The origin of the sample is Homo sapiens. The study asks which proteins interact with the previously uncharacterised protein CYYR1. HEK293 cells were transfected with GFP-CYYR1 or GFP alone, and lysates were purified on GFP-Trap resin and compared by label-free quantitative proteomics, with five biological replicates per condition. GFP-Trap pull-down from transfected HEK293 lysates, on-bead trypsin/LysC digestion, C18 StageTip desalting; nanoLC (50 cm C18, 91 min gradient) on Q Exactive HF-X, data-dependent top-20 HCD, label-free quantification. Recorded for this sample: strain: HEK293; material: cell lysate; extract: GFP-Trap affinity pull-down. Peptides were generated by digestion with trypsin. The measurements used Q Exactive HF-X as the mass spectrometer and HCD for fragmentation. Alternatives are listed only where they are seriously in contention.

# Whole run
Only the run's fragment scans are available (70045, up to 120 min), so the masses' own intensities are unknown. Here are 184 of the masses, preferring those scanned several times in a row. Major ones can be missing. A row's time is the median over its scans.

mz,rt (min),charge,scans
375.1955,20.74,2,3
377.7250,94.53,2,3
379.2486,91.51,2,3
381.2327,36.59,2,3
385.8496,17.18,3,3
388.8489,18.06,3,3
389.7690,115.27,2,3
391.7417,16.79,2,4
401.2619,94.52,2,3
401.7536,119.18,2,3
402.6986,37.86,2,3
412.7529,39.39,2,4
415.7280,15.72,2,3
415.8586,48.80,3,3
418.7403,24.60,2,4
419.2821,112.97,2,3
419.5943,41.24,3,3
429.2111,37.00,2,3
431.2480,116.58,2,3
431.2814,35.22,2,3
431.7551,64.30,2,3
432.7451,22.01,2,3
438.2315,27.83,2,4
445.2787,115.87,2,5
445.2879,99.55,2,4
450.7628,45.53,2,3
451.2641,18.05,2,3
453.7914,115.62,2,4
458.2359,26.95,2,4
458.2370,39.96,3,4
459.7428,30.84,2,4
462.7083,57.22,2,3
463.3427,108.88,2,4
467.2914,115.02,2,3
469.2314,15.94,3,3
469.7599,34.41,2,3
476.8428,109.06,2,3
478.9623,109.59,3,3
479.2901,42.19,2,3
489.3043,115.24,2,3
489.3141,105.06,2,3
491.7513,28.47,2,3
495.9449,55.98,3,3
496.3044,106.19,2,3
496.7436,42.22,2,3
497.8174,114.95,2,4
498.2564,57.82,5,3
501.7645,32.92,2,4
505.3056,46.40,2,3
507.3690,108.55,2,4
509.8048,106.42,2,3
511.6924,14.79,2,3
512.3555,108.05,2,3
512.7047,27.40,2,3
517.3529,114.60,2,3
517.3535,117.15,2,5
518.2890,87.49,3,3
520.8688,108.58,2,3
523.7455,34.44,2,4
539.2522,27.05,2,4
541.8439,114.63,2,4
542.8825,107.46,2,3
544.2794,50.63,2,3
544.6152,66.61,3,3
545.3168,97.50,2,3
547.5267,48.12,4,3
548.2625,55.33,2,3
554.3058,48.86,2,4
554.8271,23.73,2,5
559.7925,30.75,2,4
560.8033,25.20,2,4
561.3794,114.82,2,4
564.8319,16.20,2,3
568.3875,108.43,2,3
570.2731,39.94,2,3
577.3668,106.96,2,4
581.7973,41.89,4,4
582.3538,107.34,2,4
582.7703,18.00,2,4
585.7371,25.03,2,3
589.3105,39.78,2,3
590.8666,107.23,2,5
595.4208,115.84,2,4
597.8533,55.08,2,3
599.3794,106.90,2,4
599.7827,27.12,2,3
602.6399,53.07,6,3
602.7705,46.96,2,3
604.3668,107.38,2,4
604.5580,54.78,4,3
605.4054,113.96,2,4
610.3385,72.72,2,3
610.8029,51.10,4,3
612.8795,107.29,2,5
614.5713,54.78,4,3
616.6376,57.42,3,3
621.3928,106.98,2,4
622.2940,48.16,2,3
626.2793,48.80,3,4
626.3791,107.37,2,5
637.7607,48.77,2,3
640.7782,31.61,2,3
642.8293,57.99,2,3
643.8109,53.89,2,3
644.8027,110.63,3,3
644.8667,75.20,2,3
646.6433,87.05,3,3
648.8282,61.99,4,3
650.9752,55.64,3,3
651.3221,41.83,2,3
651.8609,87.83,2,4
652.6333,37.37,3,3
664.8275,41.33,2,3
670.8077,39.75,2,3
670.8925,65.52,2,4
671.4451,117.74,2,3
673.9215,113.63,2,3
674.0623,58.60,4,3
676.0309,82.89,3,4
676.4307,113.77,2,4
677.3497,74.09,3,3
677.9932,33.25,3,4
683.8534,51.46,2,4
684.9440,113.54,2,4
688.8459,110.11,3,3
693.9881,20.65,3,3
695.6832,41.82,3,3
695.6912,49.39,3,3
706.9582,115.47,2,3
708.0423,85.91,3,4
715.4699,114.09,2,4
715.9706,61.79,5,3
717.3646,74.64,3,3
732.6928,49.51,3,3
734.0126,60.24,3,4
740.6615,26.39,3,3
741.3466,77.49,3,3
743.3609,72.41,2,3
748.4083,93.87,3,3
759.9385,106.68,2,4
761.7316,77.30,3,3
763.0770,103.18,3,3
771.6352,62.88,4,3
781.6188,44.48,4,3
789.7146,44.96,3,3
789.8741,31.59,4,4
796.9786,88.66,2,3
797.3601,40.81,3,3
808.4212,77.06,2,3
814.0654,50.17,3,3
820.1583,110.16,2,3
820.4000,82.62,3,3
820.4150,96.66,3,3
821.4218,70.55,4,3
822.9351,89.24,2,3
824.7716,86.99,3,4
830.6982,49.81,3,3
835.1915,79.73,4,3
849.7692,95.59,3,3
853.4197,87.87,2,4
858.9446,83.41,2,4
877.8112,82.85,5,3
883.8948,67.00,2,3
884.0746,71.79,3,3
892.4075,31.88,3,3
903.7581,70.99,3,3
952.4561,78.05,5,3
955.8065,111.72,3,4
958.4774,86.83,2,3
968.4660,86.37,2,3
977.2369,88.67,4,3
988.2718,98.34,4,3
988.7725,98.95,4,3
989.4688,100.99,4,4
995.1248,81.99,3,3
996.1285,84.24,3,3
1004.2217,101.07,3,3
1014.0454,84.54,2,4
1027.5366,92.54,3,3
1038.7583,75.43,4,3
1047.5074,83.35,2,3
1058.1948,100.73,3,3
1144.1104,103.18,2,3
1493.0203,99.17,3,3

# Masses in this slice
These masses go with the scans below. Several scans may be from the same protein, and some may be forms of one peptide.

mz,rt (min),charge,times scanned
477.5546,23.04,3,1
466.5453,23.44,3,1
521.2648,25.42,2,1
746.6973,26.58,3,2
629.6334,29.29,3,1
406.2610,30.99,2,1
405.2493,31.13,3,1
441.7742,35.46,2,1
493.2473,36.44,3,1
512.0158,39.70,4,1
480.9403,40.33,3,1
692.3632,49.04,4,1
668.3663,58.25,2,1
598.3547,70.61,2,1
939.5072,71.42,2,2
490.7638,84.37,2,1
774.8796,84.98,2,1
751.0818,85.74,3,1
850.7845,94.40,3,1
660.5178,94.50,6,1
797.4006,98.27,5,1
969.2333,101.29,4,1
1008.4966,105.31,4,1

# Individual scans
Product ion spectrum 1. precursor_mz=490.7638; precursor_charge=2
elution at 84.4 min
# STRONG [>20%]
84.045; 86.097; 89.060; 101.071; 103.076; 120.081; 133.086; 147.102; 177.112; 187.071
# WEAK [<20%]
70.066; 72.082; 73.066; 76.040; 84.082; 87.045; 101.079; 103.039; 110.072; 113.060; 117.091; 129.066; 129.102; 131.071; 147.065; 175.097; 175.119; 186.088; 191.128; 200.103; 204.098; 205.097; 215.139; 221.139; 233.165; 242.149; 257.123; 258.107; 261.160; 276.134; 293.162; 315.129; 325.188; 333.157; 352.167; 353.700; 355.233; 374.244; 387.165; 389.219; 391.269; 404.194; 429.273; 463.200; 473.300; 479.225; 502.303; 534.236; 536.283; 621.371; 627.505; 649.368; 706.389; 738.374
Match: no reliable match

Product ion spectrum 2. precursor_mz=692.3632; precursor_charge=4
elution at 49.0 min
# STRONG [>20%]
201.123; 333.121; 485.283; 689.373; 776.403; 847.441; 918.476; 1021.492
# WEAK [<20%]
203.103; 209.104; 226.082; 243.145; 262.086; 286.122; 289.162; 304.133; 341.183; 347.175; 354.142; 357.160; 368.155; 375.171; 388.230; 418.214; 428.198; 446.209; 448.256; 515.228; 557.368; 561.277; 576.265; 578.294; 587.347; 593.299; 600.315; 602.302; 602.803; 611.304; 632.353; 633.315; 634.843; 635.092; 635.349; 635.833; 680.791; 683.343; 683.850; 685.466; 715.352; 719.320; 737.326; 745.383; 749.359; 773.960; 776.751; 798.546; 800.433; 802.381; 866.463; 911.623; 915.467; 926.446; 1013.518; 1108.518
Match: TEHASGIGDHSQHGPGWTLLKPSLIK, probable
From: Rap guanine nucleotide exchange factor 6 (RAPGEF6, Q8TEU7)
Assignments: 203.103 a2; 368.155 b3; 557.368 y5; 634.843 y24^4; 635.092 y24^4 iso1; 685.466 y6; 773.960 y14^2; 776.751 y22^3; 798.546 y7; 800.433 y23^3; 911.623 y8

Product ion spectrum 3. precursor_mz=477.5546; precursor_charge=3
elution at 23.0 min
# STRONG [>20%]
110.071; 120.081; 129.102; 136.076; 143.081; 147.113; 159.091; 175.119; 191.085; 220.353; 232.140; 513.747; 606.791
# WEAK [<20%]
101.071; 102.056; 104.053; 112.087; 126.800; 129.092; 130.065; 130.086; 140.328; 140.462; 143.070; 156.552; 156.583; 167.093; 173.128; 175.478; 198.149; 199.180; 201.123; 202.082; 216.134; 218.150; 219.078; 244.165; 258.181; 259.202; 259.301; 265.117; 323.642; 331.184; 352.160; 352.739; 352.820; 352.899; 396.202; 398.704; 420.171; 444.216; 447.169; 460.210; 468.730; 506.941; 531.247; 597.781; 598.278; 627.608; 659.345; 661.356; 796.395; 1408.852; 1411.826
Match: SMWTEHKSPDGR, confident
From: Pre-mRNA-processing factor 40 homolog A (PRPF40A, O75400)
Assignments: 102.056 immonium E; 104.053 immonium M; 110.071 immonium H; 112.087 immonium R-NH3; 159.091 immonium W; 175.119 y1; 191.085 a2; 219.078 b2; 232.140 y2; 398.704 y7^2; 444.216 y4; 513.747 y9^2; 531.247 y5; 597.781 y10-H2O^2; 598.278 y10-NH3^2; 606.791 y10^2; 659.345 y6; 796.395 y7

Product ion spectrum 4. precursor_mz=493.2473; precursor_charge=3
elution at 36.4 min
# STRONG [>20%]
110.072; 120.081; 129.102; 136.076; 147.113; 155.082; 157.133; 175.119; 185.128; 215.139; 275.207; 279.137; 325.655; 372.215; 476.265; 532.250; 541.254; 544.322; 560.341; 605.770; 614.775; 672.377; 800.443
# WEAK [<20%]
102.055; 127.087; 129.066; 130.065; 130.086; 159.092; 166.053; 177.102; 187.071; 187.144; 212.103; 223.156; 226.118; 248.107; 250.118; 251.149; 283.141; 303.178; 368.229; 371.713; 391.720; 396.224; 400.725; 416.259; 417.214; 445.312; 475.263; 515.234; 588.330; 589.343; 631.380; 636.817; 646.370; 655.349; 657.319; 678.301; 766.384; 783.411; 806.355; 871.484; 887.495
Match: GRDWYQQQLQR, confident
From: Suppressor APC domain-containing protein 2 (SAPCD2, Q86UD0)
Assignments: 136.076 immonium Y; 159.092 immonium W; 175.119 y1; 303.178 y2; 400.725 y6^2; 416.259 y3; 515.234 b4; 544.322 y4; 655.349 y5-NH3; 672.377 y5; 678.301 b5; 783.411 y6-NH3; 800.443 y6; 806.355 b6

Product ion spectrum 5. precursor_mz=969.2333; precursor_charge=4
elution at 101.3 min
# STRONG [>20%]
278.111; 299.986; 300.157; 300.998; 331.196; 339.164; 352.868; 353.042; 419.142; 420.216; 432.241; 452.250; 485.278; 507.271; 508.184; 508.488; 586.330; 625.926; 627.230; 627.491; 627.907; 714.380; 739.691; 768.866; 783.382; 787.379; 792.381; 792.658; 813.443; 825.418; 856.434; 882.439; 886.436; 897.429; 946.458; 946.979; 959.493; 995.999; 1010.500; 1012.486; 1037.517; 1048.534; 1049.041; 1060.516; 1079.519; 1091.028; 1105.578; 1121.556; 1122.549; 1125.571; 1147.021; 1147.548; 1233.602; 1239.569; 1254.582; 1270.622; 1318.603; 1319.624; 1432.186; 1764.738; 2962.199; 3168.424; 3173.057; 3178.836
Match: DSGHAGARDIVSIQELIEVEEEEEILLNSYTTPSK picked at isotope +2, probable
From: DNA polymerase alpha subunit B (POLA2, Q14181)
Assignments: 331.196 y3; 432.241 y4; 768.866 b15^2; 783.382 y7; 825.418 b16^2; 897.429 y8; 946.458 b18^2; 995.999 b19^2; 1010.500 y9; 1060.516 b20^2; 1079.519 b11; 1105.578 y10-H2O; 1147.548 b31^3; 1318.603 b24^2

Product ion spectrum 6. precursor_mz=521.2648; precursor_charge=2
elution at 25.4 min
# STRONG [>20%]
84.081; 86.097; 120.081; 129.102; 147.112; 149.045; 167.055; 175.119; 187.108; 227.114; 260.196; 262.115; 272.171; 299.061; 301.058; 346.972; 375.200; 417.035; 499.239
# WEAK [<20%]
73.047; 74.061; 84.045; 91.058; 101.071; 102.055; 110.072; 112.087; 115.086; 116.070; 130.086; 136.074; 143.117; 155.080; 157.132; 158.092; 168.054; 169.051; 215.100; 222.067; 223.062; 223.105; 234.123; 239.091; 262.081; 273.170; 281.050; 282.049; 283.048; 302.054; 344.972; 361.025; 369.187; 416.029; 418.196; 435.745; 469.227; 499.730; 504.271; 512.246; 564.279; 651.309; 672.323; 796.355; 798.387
Match: unknown

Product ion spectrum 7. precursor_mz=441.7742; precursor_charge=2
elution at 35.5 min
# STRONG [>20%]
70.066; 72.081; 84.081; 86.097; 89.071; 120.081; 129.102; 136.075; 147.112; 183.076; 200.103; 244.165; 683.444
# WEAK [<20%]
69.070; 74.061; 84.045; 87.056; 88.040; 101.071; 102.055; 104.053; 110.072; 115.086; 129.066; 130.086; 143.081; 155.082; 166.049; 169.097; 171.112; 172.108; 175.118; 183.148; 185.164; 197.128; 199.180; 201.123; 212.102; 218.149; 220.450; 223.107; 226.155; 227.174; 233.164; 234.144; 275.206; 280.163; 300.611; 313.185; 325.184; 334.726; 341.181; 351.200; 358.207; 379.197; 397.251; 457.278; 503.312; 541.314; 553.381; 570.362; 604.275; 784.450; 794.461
Match: AQLLVNPK, confident
From: Origin recognition complex subunit 2 (ORC2, Q13416)
Assignments: 70.066 immonium P; 72.081 immonium V; 84.045 immonium Q-NH3; 84.081 immonium K-NH3; 86.097 immonium L/I; 87.056 immonium N; 101.071 immonium Q; 129.102 y1-H2O; 130.086 y1-NH3; 147.112 y1; 172.108 a2; 183.076 b2-NH3; 199.180 int LL-CO; 200.103 b2; 212.102 int NP; 226.155 y2-H2O; 227.174 int LL; 244.165 y2; 313.185 b3; 341.181 y3-NH3; 358.207 y3; 457.278 y4; 570.362 y5; 683.444 y6

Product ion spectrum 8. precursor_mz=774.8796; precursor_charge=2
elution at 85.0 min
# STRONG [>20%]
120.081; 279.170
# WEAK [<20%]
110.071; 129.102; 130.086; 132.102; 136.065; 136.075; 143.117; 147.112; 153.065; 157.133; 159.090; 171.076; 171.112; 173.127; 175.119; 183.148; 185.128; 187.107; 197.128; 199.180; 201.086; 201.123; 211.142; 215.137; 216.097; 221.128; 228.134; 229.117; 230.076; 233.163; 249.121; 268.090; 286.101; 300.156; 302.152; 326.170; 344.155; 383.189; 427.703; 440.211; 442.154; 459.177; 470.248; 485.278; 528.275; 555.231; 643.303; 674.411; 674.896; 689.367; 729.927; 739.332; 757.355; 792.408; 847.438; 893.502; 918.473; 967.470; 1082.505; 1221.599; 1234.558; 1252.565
Match: ALSQQDGGPLDSTFI, confident
From: Suppressor APC domain-containing protein 2 (SAPCD2, Q86UD0)
Assignments: 120.081 immonium F; 132.102 y1; 157.133 a2; 173.127 int LS-CO; 183.148 int PL-CO; 185.128 b2; 201.123 int LS; 211.142 int PL; 216.097 int SQ; 221.128 int TF-CO; 229.117 int LD; 230.076 int DGG; 249.121 int TF; 279.170 y2; 326.170 int PLD; 344.155 int SQQ; 383.189 b4-NH3; 528.275 b5; 643.303 b6; 739.332 b8-H2O; 757.355 b8; 792.408 y7; 967.470 b10; 1082.505 b11; 1252.565 b13-H2O

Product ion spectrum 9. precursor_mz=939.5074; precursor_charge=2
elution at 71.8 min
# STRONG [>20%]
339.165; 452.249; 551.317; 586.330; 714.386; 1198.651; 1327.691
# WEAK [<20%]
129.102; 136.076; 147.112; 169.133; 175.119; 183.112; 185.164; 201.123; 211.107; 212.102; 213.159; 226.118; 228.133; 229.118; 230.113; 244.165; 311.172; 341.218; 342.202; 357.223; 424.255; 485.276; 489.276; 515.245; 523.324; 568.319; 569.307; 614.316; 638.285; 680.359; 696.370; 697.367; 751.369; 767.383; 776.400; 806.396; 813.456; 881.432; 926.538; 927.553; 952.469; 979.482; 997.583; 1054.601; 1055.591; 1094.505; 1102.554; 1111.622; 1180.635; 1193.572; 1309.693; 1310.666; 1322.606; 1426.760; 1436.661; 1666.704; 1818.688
Match: none found

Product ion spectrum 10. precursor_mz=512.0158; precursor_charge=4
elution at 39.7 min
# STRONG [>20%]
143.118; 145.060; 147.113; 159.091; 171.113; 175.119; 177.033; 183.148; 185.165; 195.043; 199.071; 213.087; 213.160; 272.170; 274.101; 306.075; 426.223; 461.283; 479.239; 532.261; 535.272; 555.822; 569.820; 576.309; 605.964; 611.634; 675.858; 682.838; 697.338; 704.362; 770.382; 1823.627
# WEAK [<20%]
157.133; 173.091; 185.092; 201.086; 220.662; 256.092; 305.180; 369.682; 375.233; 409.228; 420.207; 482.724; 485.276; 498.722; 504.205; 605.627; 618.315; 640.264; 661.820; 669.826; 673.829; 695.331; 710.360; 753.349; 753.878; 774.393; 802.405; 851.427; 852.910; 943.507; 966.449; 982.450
Match: no confident match

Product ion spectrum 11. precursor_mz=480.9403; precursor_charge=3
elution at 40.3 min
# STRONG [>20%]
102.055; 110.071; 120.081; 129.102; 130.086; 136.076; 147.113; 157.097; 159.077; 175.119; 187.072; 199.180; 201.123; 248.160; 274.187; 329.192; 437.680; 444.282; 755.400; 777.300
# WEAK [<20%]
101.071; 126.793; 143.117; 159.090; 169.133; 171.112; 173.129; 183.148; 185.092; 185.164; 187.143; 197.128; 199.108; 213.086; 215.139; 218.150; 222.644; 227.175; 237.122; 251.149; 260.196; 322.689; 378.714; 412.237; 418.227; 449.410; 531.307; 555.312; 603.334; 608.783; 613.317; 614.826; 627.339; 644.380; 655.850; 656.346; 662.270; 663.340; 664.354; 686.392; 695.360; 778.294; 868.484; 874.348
Match: LLREDQLEPVTK, confident
From: Helicase ARIP4 (RAD54L2, Q9Y4B4)
Assignments: 101.071 immonium Q; 102.055 immonium E; 129.102 y1-H2O; 130.086 y1-NH3; 147.113 y1; 199.180 a2; 222.644 y4^2; 227.175 b2; 248.160 y2; 444.282 y4; 555.312 y5-H2O; 627.339 b5; 655.850 y11-NH3^2; 656.346 y11-NH3^2 iso1; 664.354 y11^2; 755.400 b6; 868.484 b7

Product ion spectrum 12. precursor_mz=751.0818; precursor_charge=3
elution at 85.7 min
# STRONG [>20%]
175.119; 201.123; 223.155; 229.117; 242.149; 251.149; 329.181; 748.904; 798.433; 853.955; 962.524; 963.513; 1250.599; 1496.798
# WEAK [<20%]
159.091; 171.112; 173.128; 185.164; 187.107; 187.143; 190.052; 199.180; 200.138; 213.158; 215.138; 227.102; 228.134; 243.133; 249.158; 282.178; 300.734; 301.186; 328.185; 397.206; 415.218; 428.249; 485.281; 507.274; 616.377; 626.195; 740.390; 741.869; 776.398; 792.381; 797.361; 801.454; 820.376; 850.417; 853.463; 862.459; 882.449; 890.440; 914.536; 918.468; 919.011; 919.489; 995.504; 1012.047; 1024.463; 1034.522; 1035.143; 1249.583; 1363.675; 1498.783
Match: DLVSLQVPEEQVLNAALREK, probable
From: Protein phosphatase 1 regulatory subunit 35 (PPP1R35, Q8TAP8)
Assignments: 185.164 int LV-CO; 187.107 int VS; 200.138 int QV-CO; 201.123 a2; 213.158 int LV; 227.102 int PE; 228.134 int QV; 229.117 b2; 242.149 int LQ; 328.185 b3; 329.181 int SLQ; 397.206 b4-H2O; 415.218 b4; 428.249 int VSLQ; 616.377 y5; 740.390 y13-NH3^2; 748.904 y13^2; 798.433 y14^2; 801.454 y7; 853.463 y15-H2O^2; 853.955 y15-NH3^2; 862.459 y15^2; 914.536 y8; 919.011 y16^2; 962.524 y17^2; 963.513 b9-H2O; 1012.047 y18^2; 1496.798 y13

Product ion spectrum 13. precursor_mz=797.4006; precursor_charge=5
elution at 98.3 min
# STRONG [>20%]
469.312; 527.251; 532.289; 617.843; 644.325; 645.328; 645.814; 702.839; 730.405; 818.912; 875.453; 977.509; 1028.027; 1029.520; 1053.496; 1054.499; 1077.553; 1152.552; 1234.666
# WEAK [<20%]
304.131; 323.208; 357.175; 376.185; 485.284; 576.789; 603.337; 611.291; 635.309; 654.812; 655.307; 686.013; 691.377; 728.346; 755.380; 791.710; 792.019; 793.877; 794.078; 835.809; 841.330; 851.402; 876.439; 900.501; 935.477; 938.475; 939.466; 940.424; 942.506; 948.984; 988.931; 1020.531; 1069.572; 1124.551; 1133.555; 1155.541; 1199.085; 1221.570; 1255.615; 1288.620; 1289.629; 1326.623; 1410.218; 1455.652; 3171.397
Match: LVEW[+31.9898]HQLDVSSFLDQVTGFLGEHGQLDGLSSSPPKK, unlikely
From: UBX domain-containing protein 7 (UBXN7, O94888), if the peptide is right
Assignments: 323.208 int PPK; 357.175 int QLD; 376.185 int FLD; 469.312 y4; 527.251 b8^2; 576.789 b9^2; 611.291 b10-H2O^2; 654.812 b11-H2O^2; 655.307 b11-NH3^2; 728.346 b12-H2O^2; 730.405 y7; 793.877 b13^2; 818.912 y16^2; 851.402 b14^2; 875.453 y17^2; 900.501 y9; 938.475 b7; 948.984 y18^2; 977.509 y19^2; 1028.027 y20^2; 1053.496 b8; 1054.499 b8 iso1; 1077.553 y21^2; 1152.552 b9; 1199.085 y23^2; 1221.570 b10-H2O; 1255.615 y24^2; 1326.623 b11; 1455.652 b12-H2O

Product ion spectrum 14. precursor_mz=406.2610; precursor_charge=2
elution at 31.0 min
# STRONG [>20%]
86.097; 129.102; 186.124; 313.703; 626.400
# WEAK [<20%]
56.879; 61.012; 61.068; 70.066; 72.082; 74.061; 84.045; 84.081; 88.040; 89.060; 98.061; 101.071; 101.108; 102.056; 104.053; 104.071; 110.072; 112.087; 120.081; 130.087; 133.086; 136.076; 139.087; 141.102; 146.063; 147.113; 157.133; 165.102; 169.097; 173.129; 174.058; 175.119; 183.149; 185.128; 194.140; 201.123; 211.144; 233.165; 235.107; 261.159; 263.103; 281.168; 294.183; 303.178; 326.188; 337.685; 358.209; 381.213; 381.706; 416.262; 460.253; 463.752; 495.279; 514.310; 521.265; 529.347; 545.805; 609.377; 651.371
Match: KGPIQLR, probable
From: Retrotransposon Gag-like protein 4 (RTL4, Q6ZR62)
Assignments: 70.066 immonium P; 84.045 immonium Q-NH3; 84.081 immonium K-NH3; 86.097 immonium L/I; 101.071 immonium Q; 101.108 a1; 112.087 immonium R-NH3; 169.097 b2-NH3; 175.119 y1; 186.124 b2; 313.703 y5^2; 416.262 y3; 529.347 y4; 609.377 y5-NH3; 626.400 y5

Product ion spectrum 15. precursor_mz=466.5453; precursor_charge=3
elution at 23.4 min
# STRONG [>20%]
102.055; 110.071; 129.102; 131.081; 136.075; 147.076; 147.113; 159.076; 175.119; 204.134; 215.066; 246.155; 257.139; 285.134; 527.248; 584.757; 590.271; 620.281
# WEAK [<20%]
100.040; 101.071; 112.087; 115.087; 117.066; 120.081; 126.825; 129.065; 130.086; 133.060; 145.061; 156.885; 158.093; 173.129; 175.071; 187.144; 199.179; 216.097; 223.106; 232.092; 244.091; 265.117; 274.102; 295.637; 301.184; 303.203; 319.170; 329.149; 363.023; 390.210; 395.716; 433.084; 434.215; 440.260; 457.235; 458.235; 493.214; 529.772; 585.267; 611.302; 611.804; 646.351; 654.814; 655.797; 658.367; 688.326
Match: SAADARYEAACNR, probable
From: Integrin-linked kinase-associated serine/threonine phosphatase 2C (ILKAP, Q9H0C8)
Assignments: 102.055 immonium E; 112.087 immonium R-NH3; 131.081 a2; 136.075 immonium Y; 158.093 y1-NH3; 159.076 b2; 175.119 y1; 527.248 y9^2; 584.757 y10^2; 620.281 y11^2; 655.797 y12^2

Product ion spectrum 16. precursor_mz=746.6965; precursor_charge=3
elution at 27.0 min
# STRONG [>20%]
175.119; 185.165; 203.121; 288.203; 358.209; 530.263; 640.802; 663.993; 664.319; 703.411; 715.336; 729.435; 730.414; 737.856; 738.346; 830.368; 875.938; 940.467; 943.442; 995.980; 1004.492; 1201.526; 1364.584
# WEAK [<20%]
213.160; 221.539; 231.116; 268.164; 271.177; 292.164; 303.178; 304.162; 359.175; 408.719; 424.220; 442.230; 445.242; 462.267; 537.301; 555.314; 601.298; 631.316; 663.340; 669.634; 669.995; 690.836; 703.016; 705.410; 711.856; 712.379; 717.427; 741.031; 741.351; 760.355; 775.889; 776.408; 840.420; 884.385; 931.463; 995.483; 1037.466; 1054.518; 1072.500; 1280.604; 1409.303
Match: not identified

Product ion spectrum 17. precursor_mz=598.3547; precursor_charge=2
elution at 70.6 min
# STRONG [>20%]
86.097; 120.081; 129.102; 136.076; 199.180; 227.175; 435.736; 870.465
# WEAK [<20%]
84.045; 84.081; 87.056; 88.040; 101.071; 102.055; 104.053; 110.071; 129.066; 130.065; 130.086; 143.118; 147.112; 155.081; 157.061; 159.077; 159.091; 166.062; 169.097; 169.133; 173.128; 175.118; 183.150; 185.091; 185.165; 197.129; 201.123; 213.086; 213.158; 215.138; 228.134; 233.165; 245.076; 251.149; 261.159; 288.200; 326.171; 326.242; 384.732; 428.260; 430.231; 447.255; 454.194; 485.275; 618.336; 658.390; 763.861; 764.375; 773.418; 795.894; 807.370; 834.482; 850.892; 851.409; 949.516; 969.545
Match: LLVPDIQEIR, confident
From: Kinesin-like protein KIF1A (KIF1A, Q12756)
Assignments: 84.045 immonium E-H2O; 86.097 immonium L/I; 88.040 immonium D; 101.071 immonium Q; 102.055 immonium E; 169.133 int VP-CO; 175.118 y1; 185.091 int PD-CO; 185.165 int LV-CO; 197.129 int VP; 199.180 a2; 213.086 int PD; 213.158 int LV; 227.175 b2; 288.200 y2; 326.171 int PDI; 326.242 b3; 435.736 y7^2; 485.275 y8^2; 658.390 y5; 773.418 y6; 870.465 y7; 969.545 y8

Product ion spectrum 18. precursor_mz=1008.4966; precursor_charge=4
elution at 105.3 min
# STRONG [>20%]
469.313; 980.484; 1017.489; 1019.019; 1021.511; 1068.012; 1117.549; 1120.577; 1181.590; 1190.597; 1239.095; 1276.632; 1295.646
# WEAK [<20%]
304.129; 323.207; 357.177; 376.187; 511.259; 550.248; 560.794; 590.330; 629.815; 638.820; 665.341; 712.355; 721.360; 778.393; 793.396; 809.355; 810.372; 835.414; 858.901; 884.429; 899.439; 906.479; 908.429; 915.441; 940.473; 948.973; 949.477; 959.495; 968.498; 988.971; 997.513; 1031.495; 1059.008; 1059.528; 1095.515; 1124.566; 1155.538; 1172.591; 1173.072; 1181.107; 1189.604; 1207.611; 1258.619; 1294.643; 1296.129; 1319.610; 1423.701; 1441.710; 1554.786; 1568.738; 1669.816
Match: LVEWHQLDVSSFLDQVTGFLGEHGQLDGLSSS[+79.9663]PPKK, likely; else LVEWHQLDVSSFLDQVTGFLGEHGQLDGLSS[+79.9663]SPPKK, unlikely; else LVEWHQLDVSSFLDQVTGFLGEHGQLDGLS[+79.9663]SSPPKK, unlikely
From: UBX domain-containing protein 7 (UBXN7, O94888)
Assignments, taking the likeliest candidate: 323.207 int PPK; 357.177 int QLD; 376.187 int FLD; 469.313 y4; 511.259 b8^2; 560.794 b9^2; 638.820 b11-H2O^2; 665.341 b5; 721.360 b12^2; 793.396 b6; 810.372 y7; 835.414 b14^2; 858.901 y16^2; 899.439 b15^2; 906.479 b7; 915.441 y17^2; 940.473 b16-NH3^2; 948.973 b16^2; 949.477 b16^2 iso1; 968.498 y19-H3PO4^2; 980.484 y9; 988.971 y18^2; 1017.489 y19^2; 1019.019 b18-H2O^2; 1021.511 b8; 1059.008 y20-H2O^2; 1068.012 y20^2; 1095.515 y10; 1117.549 y21^2; 1120.577 b9; 1173.072 y22-NH3^2; 1181.590 y22^2; 1189.604 b10-H2O; 1190.597 b10-NH3; 1207.611 b10; 1239.095 y23^2; 1276.632 b11-H2O; 1294.643 b11; 1295.646 y24^2; 1319.610 y12-NH3; 1423.701 b12-H2O; 1441.710 b12; 1554.786 b13; 1669.816 b14

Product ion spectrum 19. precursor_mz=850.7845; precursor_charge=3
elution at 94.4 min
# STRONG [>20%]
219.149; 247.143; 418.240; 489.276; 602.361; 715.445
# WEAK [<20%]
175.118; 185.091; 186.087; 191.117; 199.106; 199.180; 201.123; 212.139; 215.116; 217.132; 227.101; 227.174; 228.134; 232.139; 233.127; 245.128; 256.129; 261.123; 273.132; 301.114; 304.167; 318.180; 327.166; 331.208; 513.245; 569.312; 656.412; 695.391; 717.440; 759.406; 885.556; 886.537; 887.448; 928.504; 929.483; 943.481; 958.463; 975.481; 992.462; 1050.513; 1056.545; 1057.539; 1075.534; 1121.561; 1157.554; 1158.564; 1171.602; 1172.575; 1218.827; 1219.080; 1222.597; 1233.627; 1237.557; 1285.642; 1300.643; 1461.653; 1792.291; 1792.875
Match: LRPSPGSLLDTIEDLGDDPALSLR, probable
From: Receptor expression-enhancing protein 2 (REEP2, Q9BRK0)
Assignments: 175.118 y1; 569.312 b11^2; 656.412 y6; 695.391 b7; 928.504 y17^2; 943.481 y9; 1171.602 y11; 1300.643 y12

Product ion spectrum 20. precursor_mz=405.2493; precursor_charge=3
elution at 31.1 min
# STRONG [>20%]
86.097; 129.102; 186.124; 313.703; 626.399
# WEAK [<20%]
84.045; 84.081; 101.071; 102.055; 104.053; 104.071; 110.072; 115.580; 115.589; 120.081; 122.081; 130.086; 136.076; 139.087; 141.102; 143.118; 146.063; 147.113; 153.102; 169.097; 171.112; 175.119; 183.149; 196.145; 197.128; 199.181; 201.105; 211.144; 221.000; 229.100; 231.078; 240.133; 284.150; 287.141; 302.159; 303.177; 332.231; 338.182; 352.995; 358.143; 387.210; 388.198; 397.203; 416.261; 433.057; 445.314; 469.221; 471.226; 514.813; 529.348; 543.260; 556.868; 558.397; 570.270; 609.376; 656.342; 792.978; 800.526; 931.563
Match: GKPMELIIGKK, confident
From: AH receptor-interacting protein (AIP, O00170)
Assignments: 84.045 immonium E-H2O; 84.081 immonium K-NH3; 86.097 immonium L/I; 102.055 immonium E; 104.053 immonium M; 129.102 y1-H2O; 130.086 y1-NH3; 147.113 y1; 169.097 b2-NH3; 186.124 b2; 332.231 y3; 358.143 int PME; 445.314 y4; 471.226 int PMEL; 514.813 y9^2; 543.260 b5; 558.397 y5; 656.342 b6; 800.526 y7; 931.563 y8

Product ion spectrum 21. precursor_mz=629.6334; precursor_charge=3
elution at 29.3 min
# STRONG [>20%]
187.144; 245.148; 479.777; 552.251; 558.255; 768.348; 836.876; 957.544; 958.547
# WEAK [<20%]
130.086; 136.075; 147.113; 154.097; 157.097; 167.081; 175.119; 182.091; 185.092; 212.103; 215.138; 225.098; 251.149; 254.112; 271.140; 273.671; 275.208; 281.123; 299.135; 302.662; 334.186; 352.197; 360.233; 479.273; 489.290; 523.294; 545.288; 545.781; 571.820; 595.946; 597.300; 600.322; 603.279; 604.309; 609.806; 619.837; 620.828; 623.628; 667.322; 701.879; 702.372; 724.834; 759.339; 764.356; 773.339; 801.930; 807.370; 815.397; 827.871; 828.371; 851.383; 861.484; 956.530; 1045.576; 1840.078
Match: TLHSDDEGTVLDDSRAR, confident
From: AH receptor-interacting protein (AIP, O00170)
Assignments: 175.119 y1; 187.144 a2; 215.138 b2; 245.148 y4^2; 302.662 y5^2; 334.186 b3-H2O; 352.197 b3; 489.290 y4; 545.288 y10^2; 558.255 y15^3; 595.946 y16^3; 604.309 y5; 609.806 y11^2; 623.628 prec-H2O^3; 667.322 y12^2; 724.834 y13^2; 759.339 y14-H2O^2; 768.348 y14^2; 815.397 y7-NH3; 827.871 y15-H2O^2; 828.371 y15-NH3^2; 836.876 y15^2

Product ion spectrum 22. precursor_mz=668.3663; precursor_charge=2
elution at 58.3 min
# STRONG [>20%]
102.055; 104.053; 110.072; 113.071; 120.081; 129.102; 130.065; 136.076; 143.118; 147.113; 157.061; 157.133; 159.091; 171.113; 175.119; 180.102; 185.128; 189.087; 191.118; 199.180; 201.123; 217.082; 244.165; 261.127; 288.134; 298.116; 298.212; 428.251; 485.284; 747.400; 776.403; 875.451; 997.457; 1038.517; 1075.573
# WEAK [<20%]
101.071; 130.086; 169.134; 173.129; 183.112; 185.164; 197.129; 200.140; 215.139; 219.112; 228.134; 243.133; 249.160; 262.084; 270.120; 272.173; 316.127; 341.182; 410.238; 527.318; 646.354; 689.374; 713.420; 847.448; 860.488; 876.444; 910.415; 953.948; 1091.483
Match: LALYQTAIESAR, confident
From: Coiled-coil and C2 domain-containing protein 1A (CC2D1A, Q6P1N0)
Assignments: 101.071 immonium Q; 102.055 immonium E; 136.076 immonium Y; 157.133 a2; 175.119 y1; 185.128 b2; 298.212 b3; 646.354 y6; 747.400 y7; 875.451 y8; 1038.517 y9
Likely also present: IM[+15.9949]NTFSVVPSPK (2+), giving 147.113 y1; 244.165 y2; 261.127 b2; 428.251 y4; 527.318 y5; 713.420 y7; 860.488 y8; 1075.573 y10

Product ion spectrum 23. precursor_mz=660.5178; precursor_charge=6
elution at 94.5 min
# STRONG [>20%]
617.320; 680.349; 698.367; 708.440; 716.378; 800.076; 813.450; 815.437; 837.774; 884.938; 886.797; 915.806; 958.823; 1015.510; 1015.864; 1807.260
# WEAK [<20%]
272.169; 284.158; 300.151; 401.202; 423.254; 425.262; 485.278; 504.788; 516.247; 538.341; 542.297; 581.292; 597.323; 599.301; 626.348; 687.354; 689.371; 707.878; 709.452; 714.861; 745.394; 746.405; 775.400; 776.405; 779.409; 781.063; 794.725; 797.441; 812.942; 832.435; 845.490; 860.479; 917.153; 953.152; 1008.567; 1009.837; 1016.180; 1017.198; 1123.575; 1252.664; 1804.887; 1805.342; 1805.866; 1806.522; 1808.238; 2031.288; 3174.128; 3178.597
Match: VTTLSDVVVGLESFIGSERETNPLYKDYHGLIHIR, confident
From: Elongator complex protein 4 (ELP4, Q96EB1)
Assignments: 284.158 b3-H2O; 300.151 int GLE; 401.202 int SDVV; 423.254 y7^2; 425.262 y3; 504.788 y8^2; 538.341 y4; 542.297 y13^3; 599.301 b6-H2O; 617.320 b6; 626.348 y10^2; 698.367 b7-H2O; 707.878 y11^2; 708.440 y6; 716.378 b7; 781.063 y19^3; 797.441 b8-H2O; 800.076 y20^3; 812.942 y13^2; 815.437 b8; 837.774 y21^3; 845.490 y7; 886.797 y22^3; 915.806 y23^3; 958.823 y24^3; 1008.567 y8; 1015.510 y26^3; 1123.575 y9

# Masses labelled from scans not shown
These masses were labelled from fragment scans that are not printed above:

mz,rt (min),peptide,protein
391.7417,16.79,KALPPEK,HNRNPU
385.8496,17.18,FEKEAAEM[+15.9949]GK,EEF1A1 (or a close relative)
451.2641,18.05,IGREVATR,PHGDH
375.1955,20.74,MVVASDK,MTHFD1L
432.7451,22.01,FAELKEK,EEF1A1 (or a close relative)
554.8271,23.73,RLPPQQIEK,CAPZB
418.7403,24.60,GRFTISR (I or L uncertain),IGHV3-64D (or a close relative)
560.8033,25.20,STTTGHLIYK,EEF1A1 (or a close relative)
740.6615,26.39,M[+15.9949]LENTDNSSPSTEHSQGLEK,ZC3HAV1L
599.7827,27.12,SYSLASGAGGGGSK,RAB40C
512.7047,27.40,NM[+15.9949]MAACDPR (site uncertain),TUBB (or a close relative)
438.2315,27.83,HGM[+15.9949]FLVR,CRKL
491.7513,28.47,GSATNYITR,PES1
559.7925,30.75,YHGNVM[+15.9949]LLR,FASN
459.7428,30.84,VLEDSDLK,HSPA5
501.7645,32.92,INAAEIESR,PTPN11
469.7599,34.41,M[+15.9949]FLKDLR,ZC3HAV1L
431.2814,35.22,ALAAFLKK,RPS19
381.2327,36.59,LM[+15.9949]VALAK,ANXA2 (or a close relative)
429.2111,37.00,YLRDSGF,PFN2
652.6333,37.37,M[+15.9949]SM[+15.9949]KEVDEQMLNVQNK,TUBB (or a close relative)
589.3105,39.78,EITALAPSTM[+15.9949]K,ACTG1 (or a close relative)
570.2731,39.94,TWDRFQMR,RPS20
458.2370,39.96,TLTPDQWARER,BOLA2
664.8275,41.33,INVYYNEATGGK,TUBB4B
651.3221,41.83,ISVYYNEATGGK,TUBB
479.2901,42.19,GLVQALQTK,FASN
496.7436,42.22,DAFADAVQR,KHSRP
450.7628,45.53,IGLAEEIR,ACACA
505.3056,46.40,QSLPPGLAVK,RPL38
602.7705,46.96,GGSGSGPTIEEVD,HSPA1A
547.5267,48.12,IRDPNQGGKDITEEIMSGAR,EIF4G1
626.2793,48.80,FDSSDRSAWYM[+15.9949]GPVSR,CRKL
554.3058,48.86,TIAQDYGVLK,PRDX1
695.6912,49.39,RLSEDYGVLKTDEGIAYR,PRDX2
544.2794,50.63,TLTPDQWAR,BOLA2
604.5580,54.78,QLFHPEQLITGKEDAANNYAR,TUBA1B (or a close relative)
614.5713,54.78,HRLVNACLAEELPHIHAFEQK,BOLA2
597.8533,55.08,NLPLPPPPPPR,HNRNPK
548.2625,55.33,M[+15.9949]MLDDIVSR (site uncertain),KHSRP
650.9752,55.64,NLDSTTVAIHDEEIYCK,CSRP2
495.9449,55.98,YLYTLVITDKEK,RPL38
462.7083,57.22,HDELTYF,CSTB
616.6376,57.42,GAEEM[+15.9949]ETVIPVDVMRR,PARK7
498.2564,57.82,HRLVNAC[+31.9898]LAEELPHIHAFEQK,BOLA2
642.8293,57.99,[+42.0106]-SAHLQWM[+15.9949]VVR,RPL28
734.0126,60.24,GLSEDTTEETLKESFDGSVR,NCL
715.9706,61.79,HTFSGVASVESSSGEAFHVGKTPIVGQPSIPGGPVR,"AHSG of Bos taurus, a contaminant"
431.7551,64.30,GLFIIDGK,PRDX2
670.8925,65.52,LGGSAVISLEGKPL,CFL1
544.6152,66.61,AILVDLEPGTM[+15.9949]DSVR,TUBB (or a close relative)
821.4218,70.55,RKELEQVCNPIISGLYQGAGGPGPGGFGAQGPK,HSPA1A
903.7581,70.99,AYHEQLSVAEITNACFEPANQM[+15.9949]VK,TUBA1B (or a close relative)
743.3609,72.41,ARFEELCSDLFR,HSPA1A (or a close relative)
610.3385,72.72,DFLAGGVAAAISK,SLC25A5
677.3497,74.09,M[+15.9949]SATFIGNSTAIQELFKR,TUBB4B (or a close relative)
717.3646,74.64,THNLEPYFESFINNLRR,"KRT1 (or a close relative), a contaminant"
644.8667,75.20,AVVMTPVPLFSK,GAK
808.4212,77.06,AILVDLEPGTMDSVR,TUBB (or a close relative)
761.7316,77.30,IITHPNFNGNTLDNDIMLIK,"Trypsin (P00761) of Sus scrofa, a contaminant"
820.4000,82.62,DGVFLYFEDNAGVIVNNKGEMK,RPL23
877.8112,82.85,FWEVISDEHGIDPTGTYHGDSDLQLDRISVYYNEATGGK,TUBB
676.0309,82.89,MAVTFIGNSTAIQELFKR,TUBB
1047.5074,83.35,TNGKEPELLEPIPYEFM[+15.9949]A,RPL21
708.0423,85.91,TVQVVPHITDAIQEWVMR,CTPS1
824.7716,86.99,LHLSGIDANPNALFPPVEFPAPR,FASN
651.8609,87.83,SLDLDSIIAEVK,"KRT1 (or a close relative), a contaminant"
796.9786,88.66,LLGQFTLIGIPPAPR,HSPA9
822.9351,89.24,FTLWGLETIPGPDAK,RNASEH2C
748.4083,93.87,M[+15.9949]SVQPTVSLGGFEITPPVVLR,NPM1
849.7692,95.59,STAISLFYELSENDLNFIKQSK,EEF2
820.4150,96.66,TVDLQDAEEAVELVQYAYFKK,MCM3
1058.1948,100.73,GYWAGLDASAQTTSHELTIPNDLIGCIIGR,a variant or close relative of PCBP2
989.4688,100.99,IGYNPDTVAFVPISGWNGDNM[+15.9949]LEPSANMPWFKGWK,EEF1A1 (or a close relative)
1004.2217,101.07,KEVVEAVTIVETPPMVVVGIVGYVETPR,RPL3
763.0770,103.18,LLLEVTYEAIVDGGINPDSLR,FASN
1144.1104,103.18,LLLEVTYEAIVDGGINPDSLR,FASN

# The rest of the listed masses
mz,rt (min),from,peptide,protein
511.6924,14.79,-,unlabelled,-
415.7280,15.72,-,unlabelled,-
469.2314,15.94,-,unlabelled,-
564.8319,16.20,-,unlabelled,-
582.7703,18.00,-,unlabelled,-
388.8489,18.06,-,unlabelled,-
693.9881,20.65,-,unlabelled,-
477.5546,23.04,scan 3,SMWTEHKSPDGR,PRPF40A
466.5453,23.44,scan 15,SAADARYEAACNR,ILKAP
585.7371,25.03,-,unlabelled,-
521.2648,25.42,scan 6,unlabelled,-
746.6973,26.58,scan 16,unlabelled,-
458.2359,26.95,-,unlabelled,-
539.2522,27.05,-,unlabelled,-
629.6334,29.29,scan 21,TLHSDDEGTVLDDSRAR,AIP
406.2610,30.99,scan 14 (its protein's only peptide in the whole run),KGPIQLR,RTL4 (rests on one peptide)
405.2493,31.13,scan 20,GKPMELIIGKK,AIP
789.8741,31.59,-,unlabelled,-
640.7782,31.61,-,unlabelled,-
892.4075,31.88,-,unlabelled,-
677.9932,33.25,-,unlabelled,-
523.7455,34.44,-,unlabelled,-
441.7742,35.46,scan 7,AQLLVNPK,ORC2
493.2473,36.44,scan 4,GRDWYQQQLQR,SAPCD2
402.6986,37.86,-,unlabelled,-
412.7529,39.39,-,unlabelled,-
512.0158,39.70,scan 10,unlabelled,-
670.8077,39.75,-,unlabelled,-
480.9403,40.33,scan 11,LLREDQLEPVTK,RAD54L2
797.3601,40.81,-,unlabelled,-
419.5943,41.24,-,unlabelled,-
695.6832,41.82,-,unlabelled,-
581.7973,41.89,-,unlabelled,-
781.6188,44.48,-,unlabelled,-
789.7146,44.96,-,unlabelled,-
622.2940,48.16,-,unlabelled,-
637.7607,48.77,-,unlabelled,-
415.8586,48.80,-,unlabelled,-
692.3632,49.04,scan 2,TEHASGIGDHSQHGPGWTLLKPSLIK,RAPGEF6
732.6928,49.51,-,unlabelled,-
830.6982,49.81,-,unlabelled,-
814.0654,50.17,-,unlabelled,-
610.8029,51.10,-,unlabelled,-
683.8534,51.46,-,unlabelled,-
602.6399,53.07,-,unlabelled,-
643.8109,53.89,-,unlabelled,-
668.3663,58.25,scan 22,LALYQTAIESAR,CC2D1A
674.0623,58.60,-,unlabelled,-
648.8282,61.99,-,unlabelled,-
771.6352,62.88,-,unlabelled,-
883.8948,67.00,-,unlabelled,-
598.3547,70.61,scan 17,LLVPDIQEIR,KIF1A
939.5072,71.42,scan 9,unlabelled,-
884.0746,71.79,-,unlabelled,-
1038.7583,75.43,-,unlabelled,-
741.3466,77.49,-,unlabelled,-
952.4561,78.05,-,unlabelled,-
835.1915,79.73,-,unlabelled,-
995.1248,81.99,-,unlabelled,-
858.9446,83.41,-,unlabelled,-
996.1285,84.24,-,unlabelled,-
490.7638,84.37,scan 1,unlabelled,-
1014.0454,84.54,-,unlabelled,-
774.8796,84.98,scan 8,ALSQQDGGPLDSTFI,SAPCD2
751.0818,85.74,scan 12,DLVSLQVPEEQVLNAALREK,PPP1R35
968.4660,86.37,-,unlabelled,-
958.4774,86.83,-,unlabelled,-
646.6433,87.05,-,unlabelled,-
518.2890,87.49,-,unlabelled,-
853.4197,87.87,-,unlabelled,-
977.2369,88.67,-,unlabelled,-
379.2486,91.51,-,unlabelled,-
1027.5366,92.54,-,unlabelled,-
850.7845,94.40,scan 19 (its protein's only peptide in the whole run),LRPSPGSLLDTIEDLGDDPALSLR,REEP2 (rests on one peptide)
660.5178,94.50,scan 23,VTTLSDVVVGLESFIGSERETNPLYKDYHGLIHIR,ELP4
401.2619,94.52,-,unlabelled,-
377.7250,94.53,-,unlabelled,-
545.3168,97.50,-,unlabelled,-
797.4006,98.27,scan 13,LVEW[+31.9898]HQLDVSSFLDQVTGFLGEHGQLDGLSSSPPKK (only a guess),"UBXN7, if the peptide is right"
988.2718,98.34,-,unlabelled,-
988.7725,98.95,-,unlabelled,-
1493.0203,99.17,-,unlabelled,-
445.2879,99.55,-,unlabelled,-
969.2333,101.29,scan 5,DSGHAGARDIVSIQELIEVEEEEEILLNSYTTPSK picked at isotope +2,POLA2
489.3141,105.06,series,"probably a PEG-type polymer or detergent, in a series 44.026 Da apart in neutral mass",-
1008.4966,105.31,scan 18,LVEWHQLDVSSFLDQVTGFLGEHGQLDGLSSS[+79.9663]PPKK (site uncertain),UBXN7
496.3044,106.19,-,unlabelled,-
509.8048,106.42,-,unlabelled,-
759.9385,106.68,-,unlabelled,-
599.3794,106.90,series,"probably a PEG-type polymer or detergent, in a series 44.026 Da apart in neutral mass",-
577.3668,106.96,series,"probably a PEG-type polymer or detergent, in a series 44.026 Da apart in neutral mass",-
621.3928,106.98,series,"probably a PEG-type polymer or detergent, in a series 44.026 Da apart in neutral mass",-
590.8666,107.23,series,"probably a PEG-type polymer or detergent, in a series 44.026 Da apart in neutral mass",-
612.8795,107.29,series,"probably a PEG-type polymer or detergent, in a series 44.026 Da apart in neutral mass",-
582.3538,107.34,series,"probably a PEG-type polymer or detergent, in a series 44.026 Da apart in neutral mass",-
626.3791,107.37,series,"probably a PEG-type polymer or detergent, in a series 44.026 Da apart in neutral mass",-
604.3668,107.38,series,"probably a PEG-type polymer or detergent, in a series 44.026 Da apart in neutral mass",-
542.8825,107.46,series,"probably a PEG-type polymer or detergent, in a series 44.026 Da apart in neutral mass",-
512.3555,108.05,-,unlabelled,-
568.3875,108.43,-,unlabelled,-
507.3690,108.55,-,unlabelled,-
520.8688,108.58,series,"probably a PEG-type polymer or detergent, in a series 44.026 Da apart in neutral mass",-
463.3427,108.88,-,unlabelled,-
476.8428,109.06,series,"probably a PEG-type polymer or detergent, in a series 44.026 Da apart in neutral mass",-
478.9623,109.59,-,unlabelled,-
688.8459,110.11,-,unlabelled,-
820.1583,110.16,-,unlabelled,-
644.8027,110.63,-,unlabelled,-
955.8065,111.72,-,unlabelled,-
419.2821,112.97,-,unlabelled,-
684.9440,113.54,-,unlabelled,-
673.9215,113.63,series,"probably a PEG-type polymer or detergent, in a series 44.026 Da apart in neutral mass",-
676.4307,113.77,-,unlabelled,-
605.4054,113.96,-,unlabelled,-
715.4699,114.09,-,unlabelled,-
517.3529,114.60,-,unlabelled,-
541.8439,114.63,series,"probably a PEG-type polymer or detergent, in a series 44.026 Da apart in neutral mass",-
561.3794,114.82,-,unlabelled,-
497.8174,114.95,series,"probably a PEG-type polymer or detergent, in a series 44.026 Da apart in neutral mass",-
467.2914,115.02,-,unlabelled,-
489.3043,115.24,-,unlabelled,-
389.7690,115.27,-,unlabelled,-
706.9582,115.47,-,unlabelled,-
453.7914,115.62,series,"probably a PEG-type polymer or detergent, in a series 44.026 Da apart in neutral mass",-
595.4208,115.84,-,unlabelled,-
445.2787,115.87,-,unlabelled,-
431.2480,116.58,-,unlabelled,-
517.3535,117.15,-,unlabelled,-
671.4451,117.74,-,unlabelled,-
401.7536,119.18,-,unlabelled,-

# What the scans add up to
- Scans 4 and 8: 2 peptides of Suppressor APC domain-containing protein 2 (SAPCD2, Q86UD0). These scans cover residues 252-262 and 380-394 of its 394 residues.
- Scans 20 and 21: 2 peptides of AH receptor-interacting protein (AIP, O00170). These scans cover residues 40-67 of its 330 residues.